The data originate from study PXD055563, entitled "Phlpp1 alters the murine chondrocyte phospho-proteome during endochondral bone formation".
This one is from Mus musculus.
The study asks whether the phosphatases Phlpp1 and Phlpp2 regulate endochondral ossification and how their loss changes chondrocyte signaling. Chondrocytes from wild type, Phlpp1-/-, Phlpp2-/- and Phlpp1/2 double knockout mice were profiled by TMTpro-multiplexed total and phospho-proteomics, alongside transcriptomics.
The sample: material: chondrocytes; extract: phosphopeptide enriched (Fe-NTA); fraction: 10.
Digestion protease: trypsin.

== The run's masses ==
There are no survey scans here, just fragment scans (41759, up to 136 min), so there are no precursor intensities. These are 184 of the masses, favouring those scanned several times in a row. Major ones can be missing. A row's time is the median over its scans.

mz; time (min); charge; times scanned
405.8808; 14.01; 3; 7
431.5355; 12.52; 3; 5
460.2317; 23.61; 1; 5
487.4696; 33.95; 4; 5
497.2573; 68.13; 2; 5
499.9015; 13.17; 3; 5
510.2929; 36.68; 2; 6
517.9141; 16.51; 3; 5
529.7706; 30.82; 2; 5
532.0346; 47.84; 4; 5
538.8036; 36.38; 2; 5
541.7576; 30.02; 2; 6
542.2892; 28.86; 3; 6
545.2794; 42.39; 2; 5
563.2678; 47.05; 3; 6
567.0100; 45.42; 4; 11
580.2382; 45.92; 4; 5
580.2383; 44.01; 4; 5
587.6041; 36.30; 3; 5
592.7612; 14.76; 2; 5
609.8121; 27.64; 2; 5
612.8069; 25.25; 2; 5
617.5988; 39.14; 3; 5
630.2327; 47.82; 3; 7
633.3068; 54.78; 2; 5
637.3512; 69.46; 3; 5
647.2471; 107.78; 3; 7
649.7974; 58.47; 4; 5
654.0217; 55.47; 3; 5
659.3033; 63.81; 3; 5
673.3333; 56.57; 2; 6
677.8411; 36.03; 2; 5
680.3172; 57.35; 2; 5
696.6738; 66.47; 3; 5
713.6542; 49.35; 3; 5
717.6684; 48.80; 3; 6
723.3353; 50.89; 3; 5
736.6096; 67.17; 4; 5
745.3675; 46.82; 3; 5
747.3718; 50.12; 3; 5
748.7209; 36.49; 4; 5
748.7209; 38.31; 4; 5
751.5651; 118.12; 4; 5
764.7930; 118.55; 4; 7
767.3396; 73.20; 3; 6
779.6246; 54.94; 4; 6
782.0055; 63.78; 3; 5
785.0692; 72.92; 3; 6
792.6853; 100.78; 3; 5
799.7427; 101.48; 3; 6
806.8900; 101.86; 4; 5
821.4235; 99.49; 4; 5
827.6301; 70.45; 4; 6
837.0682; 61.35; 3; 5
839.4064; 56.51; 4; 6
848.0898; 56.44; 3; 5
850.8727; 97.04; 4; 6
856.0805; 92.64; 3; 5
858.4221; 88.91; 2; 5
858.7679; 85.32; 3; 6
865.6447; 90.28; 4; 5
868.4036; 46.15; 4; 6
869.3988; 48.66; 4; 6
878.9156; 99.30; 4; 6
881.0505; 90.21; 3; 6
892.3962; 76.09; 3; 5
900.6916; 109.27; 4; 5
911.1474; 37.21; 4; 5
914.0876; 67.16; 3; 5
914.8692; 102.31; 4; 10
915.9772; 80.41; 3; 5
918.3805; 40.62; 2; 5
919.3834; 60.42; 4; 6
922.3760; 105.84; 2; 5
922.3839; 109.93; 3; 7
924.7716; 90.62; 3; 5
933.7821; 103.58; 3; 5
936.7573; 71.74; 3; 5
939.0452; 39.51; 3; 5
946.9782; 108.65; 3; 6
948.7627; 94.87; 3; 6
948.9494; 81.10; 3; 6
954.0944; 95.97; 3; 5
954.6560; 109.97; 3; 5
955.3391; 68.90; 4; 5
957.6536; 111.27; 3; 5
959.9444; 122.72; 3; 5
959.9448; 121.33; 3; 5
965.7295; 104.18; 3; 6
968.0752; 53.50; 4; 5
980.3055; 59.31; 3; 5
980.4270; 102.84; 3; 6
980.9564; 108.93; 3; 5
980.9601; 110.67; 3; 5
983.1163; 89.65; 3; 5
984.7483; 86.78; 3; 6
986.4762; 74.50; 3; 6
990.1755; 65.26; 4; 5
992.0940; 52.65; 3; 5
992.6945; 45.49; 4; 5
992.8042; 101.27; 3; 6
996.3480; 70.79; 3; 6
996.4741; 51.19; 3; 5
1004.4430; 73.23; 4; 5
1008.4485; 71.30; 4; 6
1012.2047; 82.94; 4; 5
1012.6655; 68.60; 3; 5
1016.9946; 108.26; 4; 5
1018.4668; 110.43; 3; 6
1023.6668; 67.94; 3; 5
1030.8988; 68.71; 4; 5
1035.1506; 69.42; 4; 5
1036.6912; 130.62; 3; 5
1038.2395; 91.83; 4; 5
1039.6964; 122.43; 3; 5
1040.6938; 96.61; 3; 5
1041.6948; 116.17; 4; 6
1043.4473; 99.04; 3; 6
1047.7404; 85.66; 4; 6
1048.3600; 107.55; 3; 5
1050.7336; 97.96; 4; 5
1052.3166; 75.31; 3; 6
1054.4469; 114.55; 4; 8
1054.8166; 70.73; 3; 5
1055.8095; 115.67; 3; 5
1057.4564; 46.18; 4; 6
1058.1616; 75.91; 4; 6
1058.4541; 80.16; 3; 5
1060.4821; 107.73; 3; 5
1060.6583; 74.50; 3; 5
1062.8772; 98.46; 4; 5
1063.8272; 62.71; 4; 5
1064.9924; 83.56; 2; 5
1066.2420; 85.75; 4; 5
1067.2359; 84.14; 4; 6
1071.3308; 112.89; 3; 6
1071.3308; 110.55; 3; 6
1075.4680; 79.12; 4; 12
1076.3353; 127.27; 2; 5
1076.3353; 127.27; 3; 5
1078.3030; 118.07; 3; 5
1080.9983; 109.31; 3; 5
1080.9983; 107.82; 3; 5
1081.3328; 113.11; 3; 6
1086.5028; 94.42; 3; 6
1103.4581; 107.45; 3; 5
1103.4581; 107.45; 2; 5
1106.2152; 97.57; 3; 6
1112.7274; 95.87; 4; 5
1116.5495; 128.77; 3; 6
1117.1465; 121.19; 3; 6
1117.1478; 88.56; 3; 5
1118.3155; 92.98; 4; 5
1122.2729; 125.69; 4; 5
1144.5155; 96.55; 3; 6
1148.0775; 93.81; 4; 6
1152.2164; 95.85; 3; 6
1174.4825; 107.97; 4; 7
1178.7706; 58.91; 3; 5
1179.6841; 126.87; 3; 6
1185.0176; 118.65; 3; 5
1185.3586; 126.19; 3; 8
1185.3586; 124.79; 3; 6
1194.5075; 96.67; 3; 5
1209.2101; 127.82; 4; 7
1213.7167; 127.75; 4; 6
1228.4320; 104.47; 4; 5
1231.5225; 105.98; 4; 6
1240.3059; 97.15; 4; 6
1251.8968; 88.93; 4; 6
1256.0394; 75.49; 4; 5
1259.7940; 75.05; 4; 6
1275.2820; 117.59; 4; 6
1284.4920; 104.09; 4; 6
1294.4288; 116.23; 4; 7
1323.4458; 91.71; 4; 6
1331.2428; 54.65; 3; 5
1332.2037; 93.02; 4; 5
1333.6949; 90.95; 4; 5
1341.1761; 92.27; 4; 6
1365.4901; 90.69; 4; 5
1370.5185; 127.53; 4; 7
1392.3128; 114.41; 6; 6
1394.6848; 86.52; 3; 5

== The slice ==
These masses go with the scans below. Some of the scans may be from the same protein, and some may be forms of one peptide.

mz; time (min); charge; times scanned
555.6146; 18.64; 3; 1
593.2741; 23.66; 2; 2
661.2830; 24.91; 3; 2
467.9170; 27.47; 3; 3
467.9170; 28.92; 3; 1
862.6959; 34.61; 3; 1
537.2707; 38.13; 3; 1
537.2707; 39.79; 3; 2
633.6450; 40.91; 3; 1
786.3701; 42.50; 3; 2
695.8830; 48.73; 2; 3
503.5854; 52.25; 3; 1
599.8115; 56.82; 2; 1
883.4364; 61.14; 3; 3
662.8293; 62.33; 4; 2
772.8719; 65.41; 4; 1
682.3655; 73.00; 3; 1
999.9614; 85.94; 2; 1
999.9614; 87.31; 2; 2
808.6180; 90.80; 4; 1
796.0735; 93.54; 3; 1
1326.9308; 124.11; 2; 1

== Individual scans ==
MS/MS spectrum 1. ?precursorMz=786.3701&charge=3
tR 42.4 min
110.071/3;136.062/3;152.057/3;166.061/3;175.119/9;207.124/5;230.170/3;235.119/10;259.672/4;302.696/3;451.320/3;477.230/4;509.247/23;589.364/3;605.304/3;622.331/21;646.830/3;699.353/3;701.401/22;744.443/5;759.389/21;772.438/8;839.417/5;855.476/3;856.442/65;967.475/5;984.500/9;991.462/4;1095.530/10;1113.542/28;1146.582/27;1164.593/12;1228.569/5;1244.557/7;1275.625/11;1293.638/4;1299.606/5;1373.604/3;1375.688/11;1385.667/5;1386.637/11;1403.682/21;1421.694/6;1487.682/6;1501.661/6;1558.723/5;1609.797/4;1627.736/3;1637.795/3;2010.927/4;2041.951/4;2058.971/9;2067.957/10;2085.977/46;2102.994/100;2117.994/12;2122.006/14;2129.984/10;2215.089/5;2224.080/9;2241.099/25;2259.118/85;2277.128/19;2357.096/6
Interpreted peaks: {"Imm-H": 110.071, "y(1)+": 175.119, "internal PH-CO": 207.124, "internal PH": 235.119, "b(2)++": 259.672, "b(6)-H2O++": 477.230, "y(4)+": 509.247, "y(5)-NH3+": 605.304, "y(5)+": 622.331, "b(4)-H3PO4+": 701.401, "y(6)+": 759.389, "b(5)-H3PO4+": 772.438, "y(7)-NH3+": 839.417, "y(7)+": 856.442, "y(8)-NH3+": 967.475, "y(8)+": 984.500, "y(9)-H2O+": 1095.530, "y(9)+": 1113.542, "b(9)-H3PO4+": 1146.582, "y(10)+": 1228.569, "b(9)+": 1244.557, "b(10)-H3PO4+": 1275.625, "y(11)+": 1299.606, "b(10)+": 1373.604, "y(12)+": 1386.637, "b(11)-H3PO4+": 1403.682, "y(13)+": 1487.682, "b(11)+": 1501.661, "y(14)+": 1558.723, "y(15)-H3PO4+": 1627.736, "b(13)-H3PO4+": 1637.795, "parent+": 2357.096}
Match: (+304.21)-GRNS(+79.97)ATSADEQPHIGNYR
Match confidence: very high
Other candidates: none close
Protein: Serine/threonine-protein kinase MARK2 (Mark2, Q05512)

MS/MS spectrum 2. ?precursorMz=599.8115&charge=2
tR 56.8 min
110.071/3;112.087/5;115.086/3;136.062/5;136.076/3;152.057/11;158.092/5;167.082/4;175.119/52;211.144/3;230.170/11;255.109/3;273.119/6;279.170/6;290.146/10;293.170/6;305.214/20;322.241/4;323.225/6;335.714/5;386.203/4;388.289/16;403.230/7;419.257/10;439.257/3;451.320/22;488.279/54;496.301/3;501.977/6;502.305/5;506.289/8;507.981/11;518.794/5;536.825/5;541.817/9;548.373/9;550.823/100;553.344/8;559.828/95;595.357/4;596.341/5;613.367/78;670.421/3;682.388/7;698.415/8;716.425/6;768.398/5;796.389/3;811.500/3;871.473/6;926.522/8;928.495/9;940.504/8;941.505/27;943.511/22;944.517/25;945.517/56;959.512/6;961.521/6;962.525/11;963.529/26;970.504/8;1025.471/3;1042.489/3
Interpreted peaks: {"Imm-R-NH3": 112.087, "y(1)-NH3+": 158.092, "y(1)+": 175.119, "internal PL": 211.144, "y(2)-NH3+": 273.119, "y(2)+": 290.146, "whole tag": 305.214, "y(3)-NH3+": 386.203, "y(3)+": 403.230, "b(1)+": 419.257, "internal PLLD": 439.257, "b(2)-H3PO4+": 488.279, "parent-H3PO4++": 550.823, "y(5)-H2O+": 595.357, "y(5)-NH3+": 596.341, "y(5)+": 613.367, "y(6)-H3PO4+": 682.388, "b(4)-H3PO4+": 698.415, "a(4)+": 768.398, "b(4)+": 796.389, "b(5)-H3PO4+": 811.500, "b(6)-H3PO4+": 926.522}
Match: (+304.21)-NS(+79.97)PLLDR
Match confidence: high
Other candidates: none close
Protein: Serine/threonine-protein kinase MARK2 (Mark2, Q05512)

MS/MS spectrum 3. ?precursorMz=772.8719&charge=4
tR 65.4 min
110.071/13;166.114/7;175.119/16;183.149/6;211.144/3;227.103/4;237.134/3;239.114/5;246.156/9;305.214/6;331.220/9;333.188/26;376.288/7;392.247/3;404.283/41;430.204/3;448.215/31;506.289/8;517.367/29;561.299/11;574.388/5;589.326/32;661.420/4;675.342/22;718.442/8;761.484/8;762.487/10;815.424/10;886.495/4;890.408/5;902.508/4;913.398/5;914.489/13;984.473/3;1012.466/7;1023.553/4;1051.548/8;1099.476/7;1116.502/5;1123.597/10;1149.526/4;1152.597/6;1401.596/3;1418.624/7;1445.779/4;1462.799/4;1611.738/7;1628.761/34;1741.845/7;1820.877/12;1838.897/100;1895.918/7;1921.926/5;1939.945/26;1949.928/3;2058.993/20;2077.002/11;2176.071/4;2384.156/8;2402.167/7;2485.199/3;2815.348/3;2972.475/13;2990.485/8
Interpreted peaks: {"Imm-H": 110.071, "y(2)++": 166.114, "y(1)+": 175.119, "internal PL-CO": 183.149, "internal PL": 211.144, "internal PE": 227.103, "internal VH": 237.134, "internal HT": 239.114, "whole tag": 305.214, "y(2)+": 331.220, "b(1)+": 392.247, "b(2)+": 506.289, "b(3)-H3PO4+": 589.326, "b(5)-H3PO4+": 815.424, "y(7)+": 890.408, "b(5)+": 913.398, "b(6)-H3PO4+": 914.489, "a(6)+": 984.473, "b(6)+": 1012.466, "b(7)-H3PO4+": 1051.548, "y(9)-NH3+": 1099.476, "y(9)+": 1116.502, "b(7)+": 1149.526, "b(8)-H3PO4+": 1152.597, "y(12)-NH3+": 1401.596, "y(12)+": 1418.624, "y(14)-NH3+": 1611.738, "y(14)+": 1628.761, "y(15)+": 1741.845, "y(16)-H2O+": 1820.877, "y(16)+": 1838.897, "y(17)-H2O+": 1921.926, "y(17)+": 1939.945, "y(18)-H2O+": 2058.993, "y(18)+": 2077.002, "y(19)+": 2176.071, "y(21)-H2O+": 2384.156, "y(21)+": 2402.167, "y(22)-H3PO4+": 2485.199}
Match: (+304.21)-SNT(+79.97)PEVHTPLPISQSPENESNDRR
Match confidence: very high
Other candidates: none close
Protein: Histone-lysine N-methyltransferase 2A (Kmt2a, P55200)

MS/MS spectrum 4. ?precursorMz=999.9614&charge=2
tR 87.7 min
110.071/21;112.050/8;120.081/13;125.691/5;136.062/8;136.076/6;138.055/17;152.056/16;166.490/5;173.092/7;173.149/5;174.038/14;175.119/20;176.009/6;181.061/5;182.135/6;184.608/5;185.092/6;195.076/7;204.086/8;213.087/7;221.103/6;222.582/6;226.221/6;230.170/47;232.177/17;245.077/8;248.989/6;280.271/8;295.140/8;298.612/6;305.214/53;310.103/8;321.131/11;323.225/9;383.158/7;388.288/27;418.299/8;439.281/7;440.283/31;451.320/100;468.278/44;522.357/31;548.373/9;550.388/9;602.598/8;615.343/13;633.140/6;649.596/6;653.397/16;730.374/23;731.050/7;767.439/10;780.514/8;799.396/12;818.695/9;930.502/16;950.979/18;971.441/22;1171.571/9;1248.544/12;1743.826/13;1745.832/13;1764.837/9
Interpreted peaks: {"Imm-F": 120.081, "Imm-Y": 136.076, "whole tag": 305.214, "a(1)+": 440.283, "y(1)+": 451.320, "b(1)+": 468.278, "y(2)+": 522.357, "b(2)+": 615.343, "y(3)+": 653.397, "b(3)+": 730.374, "y(4)+": 767.439, "b(4)-H3PO4+": 799.396, "y(5)+": 930.502, "parent-H3PO4++": 950.979, "b(6)-H3PO4+": 971.441, "y(8)-H3PO4+": 1171.571, "b(8)-H3PO4+": 1248.544}
Match: (+304.21)-YFDS(+79.97)GDYNMAK(+304.21)
Match confidence: very high
Other candidates: none close
Protein: Alpha-endosulfine (Ensa, P60840) (or a close relative)

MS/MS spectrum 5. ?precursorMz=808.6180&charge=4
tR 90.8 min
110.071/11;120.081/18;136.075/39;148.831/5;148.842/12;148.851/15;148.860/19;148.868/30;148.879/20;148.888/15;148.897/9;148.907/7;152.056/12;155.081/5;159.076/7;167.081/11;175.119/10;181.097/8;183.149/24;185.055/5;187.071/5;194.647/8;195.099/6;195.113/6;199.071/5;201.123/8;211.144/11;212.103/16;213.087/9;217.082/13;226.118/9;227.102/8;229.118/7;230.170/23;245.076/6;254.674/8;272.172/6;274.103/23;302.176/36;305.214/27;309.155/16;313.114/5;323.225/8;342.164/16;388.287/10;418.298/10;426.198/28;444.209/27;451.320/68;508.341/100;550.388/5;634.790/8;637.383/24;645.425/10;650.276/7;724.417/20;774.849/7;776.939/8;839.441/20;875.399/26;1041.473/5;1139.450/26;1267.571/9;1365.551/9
Interpreted peaks: none
Match: not identified

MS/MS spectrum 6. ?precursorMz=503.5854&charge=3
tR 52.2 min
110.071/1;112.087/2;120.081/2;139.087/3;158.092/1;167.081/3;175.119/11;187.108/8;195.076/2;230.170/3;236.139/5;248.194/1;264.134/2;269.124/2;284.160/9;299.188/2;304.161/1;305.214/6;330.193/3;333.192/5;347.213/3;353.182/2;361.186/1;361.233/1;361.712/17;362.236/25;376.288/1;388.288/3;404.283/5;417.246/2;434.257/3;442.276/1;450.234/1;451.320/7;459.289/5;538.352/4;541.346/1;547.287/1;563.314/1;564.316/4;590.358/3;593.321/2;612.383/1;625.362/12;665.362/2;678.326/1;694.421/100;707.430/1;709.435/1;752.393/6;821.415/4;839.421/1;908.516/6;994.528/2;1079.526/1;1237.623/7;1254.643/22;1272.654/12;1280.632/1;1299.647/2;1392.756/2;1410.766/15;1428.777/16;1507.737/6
Interpreted peaks: {"Imm-R-NH3": 112.087, "Imm-F": 120.081, "y(1)-NH3+": 158.092, "y(1)+": 175.119, "y(2)+": 304.161, "whole tag": 305.214, "b(3)-H3PO4++": 330.193, "y(3)+": 417.246, "b(1)+": 434.257, "y(4)-NH3+": 547.287, "y(4)+": 564.316, "b(2)+": 590.358, "y(5)+": 665.362, "y(6)+": 752.393, "y(7)-H3PO4+": 821.415, "b(6)-H3PO4+": 994.528}
Match: (+304.21)-ERS(+79.97)STFLER
Match confidence: high
Other candidates: none close
Protein: Electrogenic sodium bicarbonate cotransporter 1 (Slc4a4, O88343)

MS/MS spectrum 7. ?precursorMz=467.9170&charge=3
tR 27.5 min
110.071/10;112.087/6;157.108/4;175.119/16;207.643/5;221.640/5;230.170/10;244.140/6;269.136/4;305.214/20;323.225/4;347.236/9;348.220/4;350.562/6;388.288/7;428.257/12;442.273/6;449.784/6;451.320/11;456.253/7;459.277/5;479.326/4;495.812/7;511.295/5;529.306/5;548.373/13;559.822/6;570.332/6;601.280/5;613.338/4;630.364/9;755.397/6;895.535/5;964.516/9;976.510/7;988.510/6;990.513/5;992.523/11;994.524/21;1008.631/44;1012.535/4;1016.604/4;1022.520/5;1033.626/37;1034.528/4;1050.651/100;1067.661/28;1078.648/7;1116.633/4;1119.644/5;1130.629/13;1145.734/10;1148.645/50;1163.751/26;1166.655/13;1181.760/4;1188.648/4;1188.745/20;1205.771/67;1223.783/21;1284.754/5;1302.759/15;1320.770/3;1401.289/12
Interpreted peaks: {"Imm-H": 110.071, "b(1)++": 221.640, "whole tag": 305.214, "b(1)+": 442.273, "y(1)+": 451.320, "b(2)-H2O+": 511.295, "b(2)+": 529.306, "y(2)+": 548.373}
Match: (+304.21)-HSASS(+79.97)PK(+304.21)
Match confidence: low
Other candidates: (+304.21)-HSAS(+79.97)SPK(+304.21) (low)
The fragments leave the site open.
Protein: Helicase ARIP4 (Rad54l2, Q99NG0)

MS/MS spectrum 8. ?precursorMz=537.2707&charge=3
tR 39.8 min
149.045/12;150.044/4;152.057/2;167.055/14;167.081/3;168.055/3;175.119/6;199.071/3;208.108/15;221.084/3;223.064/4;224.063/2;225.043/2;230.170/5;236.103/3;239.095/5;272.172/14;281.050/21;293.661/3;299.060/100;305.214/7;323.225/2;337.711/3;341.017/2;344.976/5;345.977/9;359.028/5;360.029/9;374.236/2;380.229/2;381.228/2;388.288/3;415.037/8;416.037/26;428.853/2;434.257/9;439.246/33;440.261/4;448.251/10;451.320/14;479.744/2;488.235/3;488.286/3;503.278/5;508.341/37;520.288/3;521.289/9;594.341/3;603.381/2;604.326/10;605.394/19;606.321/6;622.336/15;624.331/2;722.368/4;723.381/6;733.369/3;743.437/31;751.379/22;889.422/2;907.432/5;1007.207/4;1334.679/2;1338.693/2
Interpreted peaks: {"whole tag": 305.214, "y(4)-H3PO4++": 337.711, "y(5)-H3PO4++": 381.228, "b(1)+": 434.257, "y(1)+": 451.320, "b(2)-H2O+": 503.278, "y(2)+": 508.341, "b(2)+": 521.289, "a(3)+": 594.341, "b(3)-H2O+": 604.326, "y(3)+": 605.394, "b(3)+": 622.336, "a(4)+": 723.381, "b(4)-H2O+": 733.369, "b(4)+": 751.379, "b(6)-H3PO4+": 907.432}
Match: (+304.21)-ESTESS(+79.97)PGK(+304.21)
Match confidence: high
Other candidates: none close
Protein: ADP-sugar pyrophosphatase (Nudt5, Q9JKX6)

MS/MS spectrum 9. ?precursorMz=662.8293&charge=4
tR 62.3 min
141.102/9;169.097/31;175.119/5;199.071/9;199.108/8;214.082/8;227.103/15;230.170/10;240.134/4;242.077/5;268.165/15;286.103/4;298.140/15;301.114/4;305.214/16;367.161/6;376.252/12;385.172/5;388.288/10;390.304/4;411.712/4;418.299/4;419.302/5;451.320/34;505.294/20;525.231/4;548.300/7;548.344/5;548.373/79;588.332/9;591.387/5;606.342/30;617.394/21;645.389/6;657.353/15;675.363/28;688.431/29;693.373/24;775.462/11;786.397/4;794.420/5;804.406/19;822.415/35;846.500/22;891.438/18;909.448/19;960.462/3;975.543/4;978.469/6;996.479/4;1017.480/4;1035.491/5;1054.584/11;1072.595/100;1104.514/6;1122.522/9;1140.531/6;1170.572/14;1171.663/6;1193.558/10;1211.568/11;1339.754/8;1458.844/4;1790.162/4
Interpreted peaks: {"internal AP-CO": 141.102, "internal AP": 169.097, "internal PE-CO": 199.108, "internal PE": 227.103, "internal APA": 240.134, "internal PAV": 268.165, "internal PEA": 298.140, "whole tag": 305.214, "b(1)+": 376.252, "internal PEAS": 385.172, "y(1)+": 451.320, "b(2)+": 505.294, "y(2)+": 548.373, "b(3)-H2O+": 588.332, "b(3)+": 606.342, "y(3)-H3PO4+": 617.394, "b(4)-H2O+": 675.363, "y(4)-H3PO4+": 688.431, "b(4)+": 693.373, "y(5)-H3PO4+": 775.462, "a(5)+": 794.420, "b(5)-H2O+": 804.406, "b(5)+": 822.415, "y(6)-H3PO4+": 846.500, "b(6)-H2O+": 891.438, "b(6)+": 909.448, "y(7)-H3PO4+": 975.543, "y(17)++": 978.469, "b(7)+": 996.479, "b(8)-H2O+": 1035.491, "y(8)-H3PO4+": 1072.595, "b(9)-H2O+": 1122.522, "b(9)+": 1140.531, "y(8)+": 1170.572, "y(9)-H3PO4+": 1171.663, "b(10)-H2O+": 1193.558, "b(10)+": 1211.568, "y(11)-H3PO4+": 1339.754}
Match: (+304.21)-AETSESSGSAPAVPEASAS(+79.97)PK(+304.21)
Match confidence: very high
Other candidates: none close
Protein: Methyl-CpG-binding protein 2 (Mecp2, Q9Z2D6)

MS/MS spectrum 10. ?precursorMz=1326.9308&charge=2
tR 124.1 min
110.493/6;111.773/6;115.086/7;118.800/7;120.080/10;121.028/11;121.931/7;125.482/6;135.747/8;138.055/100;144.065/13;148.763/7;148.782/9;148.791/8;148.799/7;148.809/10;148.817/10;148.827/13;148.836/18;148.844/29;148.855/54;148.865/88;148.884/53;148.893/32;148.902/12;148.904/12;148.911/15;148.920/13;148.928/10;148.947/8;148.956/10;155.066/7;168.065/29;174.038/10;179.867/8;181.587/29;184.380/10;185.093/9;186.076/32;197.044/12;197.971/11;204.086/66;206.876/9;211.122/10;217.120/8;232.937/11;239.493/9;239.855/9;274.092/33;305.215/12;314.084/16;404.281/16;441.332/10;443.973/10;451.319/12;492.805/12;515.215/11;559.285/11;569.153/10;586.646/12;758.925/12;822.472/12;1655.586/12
Interpreted peaks: none
Match: no peptide assigned

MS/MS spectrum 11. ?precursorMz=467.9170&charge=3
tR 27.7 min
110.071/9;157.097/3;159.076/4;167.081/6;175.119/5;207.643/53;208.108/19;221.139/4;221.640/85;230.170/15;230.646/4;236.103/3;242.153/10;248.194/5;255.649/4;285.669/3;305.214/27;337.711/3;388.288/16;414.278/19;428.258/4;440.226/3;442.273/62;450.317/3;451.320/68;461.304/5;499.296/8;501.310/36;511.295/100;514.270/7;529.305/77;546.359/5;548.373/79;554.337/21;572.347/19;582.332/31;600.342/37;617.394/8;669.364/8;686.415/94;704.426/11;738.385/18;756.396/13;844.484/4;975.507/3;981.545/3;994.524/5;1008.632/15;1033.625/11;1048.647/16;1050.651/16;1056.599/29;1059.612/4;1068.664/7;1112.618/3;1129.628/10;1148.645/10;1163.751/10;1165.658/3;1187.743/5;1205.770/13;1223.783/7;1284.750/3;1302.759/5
Interpreted peaks: {"Imm-H": 110.071, "internal SA": 159.076, "b(1)++": 221.640, "whole tag": 305.214, "a(1)+": 414.278, "b(1)+": 442.273, "y(1)+": 451.320, "a(2)+": 501.310, "b(2)-H2O+": 511.295, "b(2)+": 529.305, "y(2)+": 548.373, "a(3)+": 572.347, "b(3)-H2O+": 582.332, "b(3)+": 600.342, "y(3)-H3PO4+": 617.394, "b(4)-H2O+": 669.364, "y(4)-H3PO4+": 704.426, "b(5)-H3PO4+": 756.396}
Match: (+304.21)-HSASS(+79.97)PK(+304.21)
Match confidence: high
Other candidates: (+304.21)-HSAS(+79.97)SPK(+304.21) (very low)
The fragments leave the site open.
Protein: Helicase ARIP4 (Rad54l2, Q99NG0)

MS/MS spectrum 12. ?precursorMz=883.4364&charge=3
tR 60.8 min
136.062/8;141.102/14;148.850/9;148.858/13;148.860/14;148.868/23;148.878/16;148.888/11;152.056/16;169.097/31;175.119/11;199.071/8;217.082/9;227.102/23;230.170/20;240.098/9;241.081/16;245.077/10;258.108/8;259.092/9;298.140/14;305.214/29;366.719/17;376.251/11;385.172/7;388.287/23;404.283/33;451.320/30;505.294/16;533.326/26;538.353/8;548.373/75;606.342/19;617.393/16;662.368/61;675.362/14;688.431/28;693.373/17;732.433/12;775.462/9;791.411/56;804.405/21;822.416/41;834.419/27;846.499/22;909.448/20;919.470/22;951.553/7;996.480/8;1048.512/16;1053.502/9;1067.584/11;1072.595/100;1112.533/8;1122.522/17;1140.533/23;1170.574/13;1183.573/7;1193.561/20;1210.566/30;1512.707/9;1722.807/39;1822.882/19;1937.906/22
The same neutral mass as scan 9, at another charge. Shared peaks include that scan's b(4)+, b(5)+, b(6)+, b(7)+, b(9)+, y(1)+, y(2)+ and y(8)+.
Interpreted peaks: {"internal AP-CO": 141.102, "internal AP": 169.097, "internal SE-H2O": 199.071, "internal SE": 217.082, "internal PE": 227.102, "internal PEA": 298.140, "whole tag": 305.214, "b(1)+": 376.251, "internal PEAS": 385.172, "y(1)+": 451.320, "b(2)+": 505.294, "y(2)+": 548.373, "b(3)+": 606.342, "y(3)-H3PO4+": 617.393, "b(4)-H2O+": 675.362, "y(4)-H3PO4+": 688.431, "b(4)+": 693.373, "y(5)-H3PO4+": 775.462, "b(5)-H2O+": 804.405, "b(5)+": 822.416, "y(6)-H3PO4+": 846.499, "b(6)+": 909.448, "b(7)+": 996.480, "b(8)+": 1053.502, "y(8)-H3PO4+": 1072.595, "a(9)+": 1112.533, "b(9)-H2O+": 1122.522, "b(9)+": 1140.533, "y(8)+": 1170.574, "b(10)-H2O+": 1193.561, "y(17)-H2O+": 1937.906}
Match: (+304.21)-AETSESSGSAPAVPEASAS(+79.97)PK(+304.21)
Match confidence: very high
Other candidates: none close
Protein: Methyl-CpG-binding protein 2 (Mecp2, Q9Z2D6)

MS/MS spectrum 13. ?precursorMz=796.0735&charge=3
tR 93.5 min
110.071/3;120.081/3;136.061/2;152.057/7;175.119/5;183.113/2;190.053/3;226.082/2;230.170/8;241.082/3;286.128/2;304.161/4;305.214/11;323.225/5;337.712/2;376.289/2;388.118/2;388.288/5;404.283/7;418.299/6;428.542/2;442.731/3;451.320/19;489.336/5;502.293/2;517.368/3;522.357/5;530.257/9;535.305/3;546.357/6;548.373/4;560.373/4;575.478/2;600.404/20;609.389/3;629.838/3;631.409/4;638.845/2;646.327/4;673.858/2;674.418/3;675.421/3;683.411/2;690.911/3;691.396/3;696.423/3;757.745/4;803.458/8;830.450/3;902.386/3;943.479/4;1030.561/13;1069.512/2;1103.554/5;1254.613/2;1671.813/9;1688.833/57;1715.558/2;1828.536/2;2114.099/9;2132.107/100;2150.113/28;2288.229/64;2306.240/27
Interpreted peaks: {"whole tag": 305.214, "b(1)+": 418.299, "y(1)+": 451.320, "b(2)+": 489.336, "b(3)+": 560.373, "b(4)+": 674.418, "b(5)+": 803.458}
Match: (+304.21)-IAANEETPERDEQ(+0.98)M(+15.99)K(+304.21)
Match confidence: low
Other candidates: none close
Protein: Nuclear autoantigenic sperm protein (Nasp, Q99MD9), if the peptide is right

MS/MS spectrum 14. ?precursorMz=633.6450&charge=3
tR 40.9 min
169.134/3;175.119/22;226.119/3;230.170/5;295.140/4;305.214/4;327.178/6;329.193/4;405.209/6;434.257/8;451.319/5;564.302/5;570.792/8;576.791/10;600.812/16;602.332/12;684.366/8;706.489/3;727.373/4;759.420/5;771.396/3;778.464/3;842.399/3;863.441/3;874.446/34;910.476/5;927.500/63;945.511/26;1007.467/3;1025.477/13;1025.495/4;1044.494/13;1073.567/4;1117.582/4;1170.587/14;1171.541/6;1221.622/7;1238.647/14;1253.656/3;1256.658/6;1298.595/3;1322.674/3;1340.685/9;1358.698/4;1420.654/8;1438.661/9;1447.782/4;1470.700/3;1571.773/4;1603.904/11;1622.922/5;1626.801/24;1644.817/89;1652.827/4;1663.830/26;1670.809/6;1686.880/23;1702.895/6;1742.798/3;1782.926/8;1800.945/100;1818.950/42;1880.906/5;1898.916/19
Interpreted peaks: {"y(1)+": 175.119, "whole tag": 305.214, "y(3)+": 405.209, "b(1)+": 434.257, "b(8)-H3PO4++": 600.812, "y(6)-H3PO4+": 684.366, "b(4)+": 759.420, "b(5)+": 874.446, "y(8)-H3PO4+": 927.500, "y(8)-H2O+": 1007.467, "y(8)+": 1025.477, "b(7)+": 1117.582, "y(11)-H3PO4+": 1238.647, "b(8)+": 1298.595, "parent+": 1898.916}
Match: (+304.21)-EEPVDSRT(+79.97)PVTER
Match confidence: very high
Other candidates: none close
Protein: Methyl-CpG-binding protein 2 (Mecp2, Q9Z2D6)

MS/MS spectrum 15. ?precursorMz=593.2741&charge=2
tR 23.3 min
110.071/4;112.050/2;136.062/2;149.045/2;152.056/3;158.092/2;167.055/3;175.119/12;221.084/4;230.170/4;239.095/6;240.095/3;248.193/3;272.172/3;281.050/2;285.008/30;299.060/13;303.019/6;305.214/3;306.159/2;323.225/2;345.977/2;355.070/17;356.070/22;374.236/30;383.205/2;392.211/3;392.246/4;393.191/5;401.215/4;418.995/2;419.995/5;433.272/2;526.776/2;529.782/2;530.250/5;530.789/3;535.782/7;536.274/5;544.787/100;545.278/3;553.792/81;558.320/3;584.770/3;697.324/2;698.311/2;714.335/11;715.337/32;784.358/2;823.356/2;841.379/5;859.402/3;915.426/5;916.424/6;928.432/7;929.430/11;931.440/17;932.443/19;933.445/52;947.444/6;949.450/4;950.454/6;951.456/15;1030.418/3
Interpreted peaks: {"Imm-H": 110.071, "y(1)-NH3+": 158.092, "y(1)+": 175.119, "whole tag": 305.214, "y(2)+": 306.159, "y(3)+": 393.191, "y(4)+": 530.250, "b(3)-H3PO4+": 558.320, "y(6)+": 714.335}
Match: (+304.21)-S(+79.97)PSHSMR
Match confidence: moderate
Other candidates: (+304.21)-SPS(+79.97)HSMR (very low)
The fragments leave the site open.
Protein: Histone-lysine N-methyltransferase 2A (Kmt2a, P55200)

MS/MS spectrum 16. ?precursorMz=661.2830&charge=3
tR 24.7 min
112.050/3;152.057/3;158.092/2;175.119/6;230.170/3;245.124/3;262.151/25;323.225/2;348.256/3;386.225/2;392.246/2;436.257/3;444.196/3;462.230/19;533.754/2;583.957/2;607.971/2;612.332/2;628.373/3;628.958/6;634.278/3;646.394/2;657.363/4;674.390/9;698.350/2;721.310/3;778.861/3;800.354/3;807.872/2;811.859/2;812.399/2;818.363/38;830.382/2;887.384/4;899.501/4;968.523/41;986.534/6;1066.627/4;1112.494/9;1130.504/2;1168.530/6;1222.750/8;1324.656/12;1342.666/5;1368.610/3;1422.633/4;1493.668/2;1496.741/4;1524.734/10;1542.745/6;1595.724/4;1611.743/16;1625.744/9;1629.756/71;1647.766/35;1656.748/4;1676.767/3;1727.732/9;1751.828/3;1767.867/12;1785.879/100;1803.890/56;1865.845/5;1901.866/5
Interpreted peaks: {"y(1)-NH3+": 158.092, "y(1)+": 175.119, "y(2)-NH3+": 245.124, "y(2)+": 262.151, "b(5)-H3PO4++": 386.225, "b(1)+": 392.246, "y(9)-H3PO4++": 444.196, "y(4)+": 462.230, "b(7)-H3PO4++": 533.754, "y(6)+": 634.278, "b(4)-H3PO4+": 674.390, "y(7)+": 721.310, "y(8)-H2O+": 800.354, "b(13)-H3PO4++": 811.859, "y(8)+": 818.363, "y(9)-H3PO4+": 887.384, "b(6)-H3PO4+": 899.501, "y(11)-H3PO4+": 1112.494, "b(11)-H3PO4+": 1422.633, "b(12)-H3PO4+": 1493.668}
Match: (+304.21)-SGS(+79.97)RPQS(+79.97)PSGDAESR
Match confidence: high
Other candidates: (+304.21)-S(+79.97)GSRPQS(+79.97)PSGDAESR (very low)
The fragments leave the site open.
Protein: Kelch repeat and BTB domain-containing protein 11 (Kbtbd11, Q8BNW9)

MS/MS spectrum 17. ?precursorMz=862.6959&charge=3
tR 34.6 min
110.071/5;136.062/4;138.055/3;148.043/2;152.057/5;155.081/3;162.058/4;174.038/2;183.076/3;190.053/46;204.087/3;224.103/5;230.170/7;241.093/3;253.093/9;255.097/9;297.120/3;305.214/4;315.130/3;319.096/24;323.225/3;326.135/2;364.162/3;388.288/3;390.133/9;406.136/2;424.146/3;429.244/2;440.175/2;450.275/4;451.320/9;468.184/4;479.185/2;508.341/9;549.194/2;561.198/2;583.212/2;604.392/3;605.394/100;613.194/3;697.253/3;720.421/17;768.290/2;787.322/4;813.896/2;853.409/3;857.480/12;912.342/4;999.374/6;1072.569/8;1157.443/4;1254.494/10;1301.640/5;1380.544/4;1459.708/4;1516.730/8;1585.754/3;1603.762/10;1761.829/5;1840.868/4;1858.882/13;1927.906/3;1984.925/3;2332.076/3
Interpreted peaks: {"Imm-H": 110.071, "internal PG": 155.081, "a(1)+": 162.058, "b(1)+": 190.053, "internal HD": 253.093, "b(2)-CH4SO+": 255.097, "internal EAN-H2O": 297.120, "whole tag": 305.214, "internal EAN": 315.130, "b(2)+": 319.096, "b(3)-CH4SO+": 326.135, "b(3)+": 390.133, "y(5)++": 429.244, "b(4)-CH4SO+": 440.175, "y(1)+": 451.320, "internal DSQH": 468.184, "y(2)+": 508.341, "b(5)+": 561.198, "y(3)+": 605.394, "y(4)+": 720.421, "y(5)+": 857.480, "y(7)+": 1072.569, "y(9)+": 1301.640, "y(11)+": 1459.708, "y(12)+": 1516.730, "y(13)-H2O+": 1585.754, "y(13)+": 1603.762, "y(15)+": 1761.829, "y(16)-H2O+": 1840.868, "y(16)+": 1858.882, "y(17)-H3PO4+": 1927.906, "y(18)-H3PO4+": 1984.925}
Match: (+42.01)-M(+15.99)EANGS(+79.97)PGTSGSANDSQHDPGK(+304.21)
Match confidence: high
Other candidates: none close
Protein: RNA-binding protein Musashi homolog 2 (Msi2, Q920Q6)

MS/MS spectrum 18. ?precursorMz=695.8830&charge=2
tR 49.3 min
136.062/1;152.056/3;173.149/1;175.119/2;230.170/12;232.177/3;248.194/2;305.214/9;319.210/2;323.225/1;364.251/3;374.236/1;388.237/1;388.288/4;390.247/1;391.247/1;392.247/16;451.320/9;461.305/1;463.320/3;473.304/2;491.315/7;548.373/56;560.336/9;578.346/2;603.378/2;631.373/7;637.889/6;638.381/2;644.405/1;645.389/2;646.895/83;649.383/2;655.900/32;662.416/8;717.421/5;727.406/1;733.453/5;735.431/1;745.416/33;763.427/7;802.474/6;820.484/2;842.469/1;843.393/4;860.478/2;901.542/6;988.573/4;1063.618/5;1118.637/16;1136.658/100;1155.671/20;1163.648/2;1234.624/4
Interpreted peaks: {"whole tag": 305.214, "a(1)+": 364.251, "b(1)+": 392.247, "y(1)+": 451.320, "a(2)+": 463.320, "b(2)-H2O+": 473.304, "b(2)+": 491.315, "y(2)+": 548.373, "b(3)-H3PO4+": 560.336, "b(4)-H3PO4+": 631.373, "y(3)-H2O+": 644.405, "y(3)-NH3+": 645.389, "parent-H3PO4++": 646.895, "y(3)+": 662.416, "y(4)+": 733.453, "b(5)-H3PO4+": 745.416, "y(5)-H3PO4+": 802.474, "b(6)-H3PO4+": 842.469, "b(5)+": 843.393, "y(6)-H3PO4+": 901.542}
Match: (+304.21)-SVS(+79.97)ANPK(+304.21)
Match confidence: very high
Other candidates: none close
Protein: Serine/threonine-protein kinase MARK2 (Mark2, Q05512)

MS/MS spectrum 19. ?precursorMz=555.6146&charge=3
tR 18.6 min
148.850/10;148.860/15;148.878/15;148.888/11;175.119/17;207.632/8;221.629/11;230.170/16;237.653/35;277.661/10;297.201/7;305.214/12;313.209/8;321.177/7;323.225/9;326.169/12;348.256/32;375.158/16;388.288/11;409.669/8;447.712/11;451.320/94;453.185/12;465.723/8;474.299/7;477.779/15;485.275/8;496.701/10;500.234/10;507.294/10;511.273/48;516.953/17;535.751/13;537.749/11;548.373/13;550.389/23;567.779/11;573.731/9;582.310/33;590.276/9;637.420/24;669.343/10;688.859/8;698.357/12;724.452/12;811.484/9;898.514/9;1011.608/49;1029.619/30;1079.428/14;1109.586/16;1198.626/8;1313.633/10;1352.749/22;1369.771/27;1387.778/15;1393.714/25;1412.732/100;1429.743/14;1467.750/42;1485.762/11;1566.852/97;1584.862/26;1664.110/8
Interpreted peaks: none
Match: no confident match

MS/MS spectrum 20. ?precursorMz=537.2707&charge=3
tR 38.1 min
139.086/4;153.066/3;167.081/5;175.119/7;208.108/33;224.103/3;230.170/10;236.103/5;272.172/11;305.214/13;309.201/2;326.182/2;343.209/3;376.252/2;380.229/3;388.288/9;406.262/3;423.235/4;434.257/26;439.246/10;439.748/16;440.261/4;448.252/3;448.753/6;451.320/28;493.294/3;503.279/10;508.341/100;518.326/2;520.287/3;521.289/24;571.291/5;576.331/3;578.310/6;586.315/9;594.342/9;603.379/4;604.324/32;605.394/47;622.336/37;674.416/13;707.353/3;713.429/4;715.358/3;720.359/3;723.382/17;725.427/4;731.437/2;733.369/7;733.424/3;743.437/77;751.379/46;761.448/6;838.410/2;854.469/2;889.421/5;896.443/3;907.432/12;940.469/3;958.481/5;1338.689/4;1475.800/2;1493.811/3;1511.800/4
Same precursor as scan 8, but 2 min earlier. Shared peaks include scan 8's b(1)+, b(2)+, b(3)+, b(4)+, y(1)+, y(2)+ and y(3)+.
Interpreted peaks: {"whole tag": 305.214, "a(1)+": 406.262, "b(1)+": 434.257, "y(1)+": 451.320, "a(2)+": 493.294, "b(2)-H2O+": 503.279, "y(2)+": 508.341, "b(2)+": 521.289, "a(3)+": 594.342, "b(3)-H2O+": 604.324, "y(3)+": 605.394, "b(3)+": 622.336, "y(4)-H3PO4+": 674.416, "a(4)+": 723.382, "b(4)-H2O+": 733.369, "b(4)+": 751.379, "y(5)-H3PO4+": 761.448, "b(5)+": 838.410, "b(6)-H3PO4+": 907.432}
Match: (+304.21)-ESTESS(+79.97)PGK(+304.21)
Match confidence: very high
Other candidates: none close
Protein: ADP-sugar pyrophosphatase (Nudt5, Q9JKX6)

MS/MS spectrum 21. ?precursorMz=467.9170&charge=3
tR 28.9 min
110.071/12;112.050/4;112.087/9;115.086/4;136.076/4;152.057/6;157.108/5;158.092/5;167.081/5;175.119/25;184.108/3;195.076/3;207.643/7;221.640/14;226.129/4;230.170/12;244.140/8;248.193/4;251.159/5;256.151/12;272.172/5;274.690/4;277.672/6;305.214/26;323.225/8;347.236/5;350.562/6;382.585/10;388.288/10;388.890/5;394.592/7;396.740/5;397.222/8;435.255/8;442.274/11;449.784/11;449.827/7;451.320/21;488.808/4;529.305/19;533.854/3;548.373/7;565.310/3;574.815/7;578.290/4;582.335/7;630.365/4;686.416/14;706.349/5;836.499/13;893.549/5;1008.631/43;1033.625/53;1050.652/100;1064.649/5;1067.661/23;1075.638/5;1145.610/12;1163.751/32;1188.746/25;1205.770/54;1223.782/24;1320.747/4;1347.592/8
Interpreted peaks: {"Imm-H": 110.071, "b(1)++": 221.640, "b(2)-H2O++": 256.151, "y(2)++": 274.690, "whole tag": 305.214, "parent-H3PO4+++": 435.255, "b(1)+": 442.274, "y(1)+": 451.320, "b(2)+": 529.305, "y(2)+": 548.373, "b(3)-H2O+": 582.335}
Match: (+304.21)-HSASS(+79.97)PK(+304.21)
Match confidence: low
Other candidates: (+304.21)-HSAS(+79.97)SPK(+304.21) (very low); (+304.21)-HS(+79.97)ASSPK(+304.21) (very low)
The fragments leave the site open.
Protein: Helicase ARIP4 (Rad54l2, Q99NG0)

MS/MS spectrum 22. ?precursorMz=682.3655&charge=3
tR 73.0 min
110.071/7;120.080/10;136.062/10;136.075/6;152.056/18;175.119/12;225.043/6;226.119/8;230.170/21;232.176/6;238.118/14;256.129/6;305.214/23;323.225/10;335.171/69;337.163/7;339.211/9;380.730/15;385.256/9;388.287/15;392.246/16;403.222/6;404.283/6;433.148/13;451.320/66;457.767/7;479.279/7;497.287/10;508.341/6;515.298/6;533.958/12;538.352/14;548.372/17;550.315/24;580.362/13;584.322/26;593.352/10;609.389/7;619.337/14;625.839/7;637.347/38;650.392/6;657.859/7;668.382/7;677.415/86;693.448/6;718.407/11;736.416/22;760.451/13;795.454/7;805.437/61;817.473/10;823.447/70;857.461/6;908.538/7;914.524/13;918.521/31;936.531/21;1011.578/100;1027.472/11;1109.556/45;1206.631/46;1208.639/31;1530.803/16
Interpreted peaks: {"whole tag": 305.214, "y(3)++": 339.211, "y(4)-H3PO4++": 380.730, "b(1)+": 392.246, "internal PPGT(+79.97)": 433.148, "y(1)+": 451.320, "y(6)-H3PO4++": 457.767, "b(2)+": 479.279, "b(3)+": 550.315, "y(2)+": 580.362, "b(4)-H2O+": 619.337, "b(4)+": 637.347, "y(3)+": 677.415, "b(5)-H2O+": 718.407, "b(5)+": 736.416, "y(4)-H3PO4+": 760.451, "a(6)+": 795.454, "b(6)-H2O+": 805.437, "y(5)-H3PO4+": 817.473, "b(6)+": 823.447, "a(7)+": 908.538, "y(6)-H3PO4+": 914.524, "b(7)-H2O+": 918.521, "b(7)+": 936.531, "y(7)-H3PO4+": 1011.578, "y(7)+": 1109.556}
Match: (+304.21)-SSASVSLPPGT(+79.97)PEK(+304.21)
Match confidence: very high
Other candidates: none close
Protein: Rootletin (Crocc, Q8CJ40)

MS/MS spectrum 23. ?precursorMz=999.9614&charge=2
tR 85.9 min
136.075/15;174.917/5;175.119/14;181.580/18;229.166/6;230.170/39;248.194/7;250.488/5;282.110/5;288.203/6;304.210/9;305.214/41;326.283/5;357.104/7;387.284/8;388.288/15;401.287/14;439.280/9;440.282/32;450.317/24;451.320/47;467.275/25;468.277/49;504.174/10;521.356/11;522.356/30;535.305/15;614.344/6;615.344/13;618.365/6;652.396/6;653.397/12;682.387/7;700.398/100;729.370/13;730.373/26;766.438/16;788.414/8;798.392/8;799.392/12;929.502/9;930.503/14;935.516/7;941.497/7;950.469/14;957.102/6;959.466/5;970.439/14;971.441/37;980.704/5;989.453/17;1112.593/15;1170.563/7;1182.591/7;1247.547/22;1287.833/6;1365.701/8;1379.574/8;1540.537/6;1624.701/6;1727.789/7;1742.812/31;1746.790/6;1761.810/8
The same precursor as scan 4, but 2 min earlier. The peaks in common include scan 4's b(1)+, b(2)+, b(3)+, y(1)+, y(2)+, y(3)+ and y(5)+.
Interpreted peaks: {"Imm-Y": 136.075, "whole tag": 305.214, "a(1)+": 440.282, "y(1)+": 451.320, "b(1)+": 468.277, "y(2)+": 522.356, "b(2)+": 615.344, "y(3)+": 653.397, "b(3)+": 730.373, "b(4)-H3PO4+": 799.392, "y(5)+": 930.503, "b(6)-H3PO4+": 971.441}
Match: (+304.21)-YFDS(+79.97)GDYNMAK(+304.21)
Match confidence: very high
Other candidates: none close
Protein: Alpha-endosulfine (Ensa, P60840) (or a close relative)

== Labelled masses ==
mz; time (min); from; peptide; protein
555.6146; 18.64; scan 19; unassigned; -
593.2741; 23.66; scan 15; (+304.21)-S(+79.97)PSHSMR (site uncertain); Kmt2a
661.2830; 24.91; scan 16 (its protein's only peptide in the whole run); (+304.21)-SGS(+79.97)RPQS(+79.97)PSGDAESR (site uncertain); Kbtbd11 (rests on one peptide)
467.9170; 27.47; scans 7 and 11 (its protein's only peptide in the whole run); (+304.21)-HSASS(+79.97)PK(+304.21) (site uncertain); Rad54l2 (rests on one peptide)
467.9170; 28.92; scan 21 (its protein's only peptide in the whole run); (+304.21)-HSASS(+79.97)PK(+304.21) (site uncertain); Rad54l2 (rests on one peptide)
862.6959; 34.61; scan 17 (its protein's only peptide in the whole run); (+42.01)-M(+15.99)EANGS(+79.97)PGTSGSANDSQHDPGK(+304.21); Msi2 (rests on one peptide)
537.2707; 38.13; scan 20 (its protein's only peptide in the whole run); (+304.21)-ESTESS(+79.97)PGK(+304.21); Nudt5 (rests on one peptide)
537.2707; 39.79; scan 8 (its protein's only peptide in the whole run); (+304.21)-ESTESS(+79.97)PGK(+304.21); Nudt5 (rests on one peptide)
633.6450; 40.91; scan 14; (+304.21)-EEPVDSRT(+79.97)PVTER; Mecp2
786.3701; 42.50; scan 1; (+304.21)-GRNS(+79.97)ATSADEQPHIGNYR; Mark2
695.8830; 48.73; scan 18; (+304.21)-SVS(+79.97)ANPK(+304.21); Mark2
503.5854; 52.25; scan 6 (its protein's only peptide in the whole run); (+304.21)-ERS(+79.97)STFLER; Slc4a4 (rests on one peptide)
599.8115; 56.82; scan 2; (+304.21)-NS(+79.97)PLLDR; Mark2
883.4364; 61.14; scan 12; (+304.21)-AETSESSGSAPAVPEASAS(+79.97)PK(+304.21); Mecp2
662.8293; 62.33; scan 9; (+304.21)-AETSESSGSAPAVPEASAS(+79.97)PK(+304.21); Mecp2
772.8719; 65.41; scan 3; (+304.21)-SNT(+79.97)PEVHTPLPISQSPENESNDRR; Kmt2a
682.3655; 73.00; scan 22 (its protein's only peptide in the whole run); (+304.21)-SSASVSLPPGT(+79.97)PEK(+304.21); Crocc (rests on one peptide)
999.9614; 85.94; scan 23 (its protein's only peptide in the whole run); (+304.21)-YFDS(+79.97)GDYNMAK(+304.21); Ensa (or a close relative) (rests on one peptide)
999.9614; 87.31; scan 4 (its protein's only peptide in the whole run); (+304.21)-YFDS(+79.97)GDYNMAK(+304.21); Ensa (or a close relative) (rests on one peptide)
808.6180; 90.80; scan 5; unassigned; -
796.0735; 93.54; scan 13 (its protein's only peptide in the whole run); (+304.21)-IAANEETPERDEQ(+0.98)M(+15.99)K(+304.21) (uncertain); Nasp, if the peptide is right (rests on one peptide)
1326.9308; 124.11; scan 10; unassigned; -

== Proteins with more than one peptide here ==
- Scans 1, 2 and 18: 3 peptides of Serine/threonine-protein kinase MARK2 (Mark2, Q05512). These scans cover residues 37-54, 398-404 and 482-488 of its 776 residues.
- Scans 3 and 15: 2 peptides of Histone-lysine N-methyltransferase 2A (Kmt2a, P55200). These scans cover residues 502-525 and 748-754 of its 3966 residues.
- Scans 9, 12 and 14: 2 peptides of Methyl-CpG-binding protein 2 (Mecp2, Q9Z2D6). These scans cover residues 62-82 and 470-482 of its 484 residues.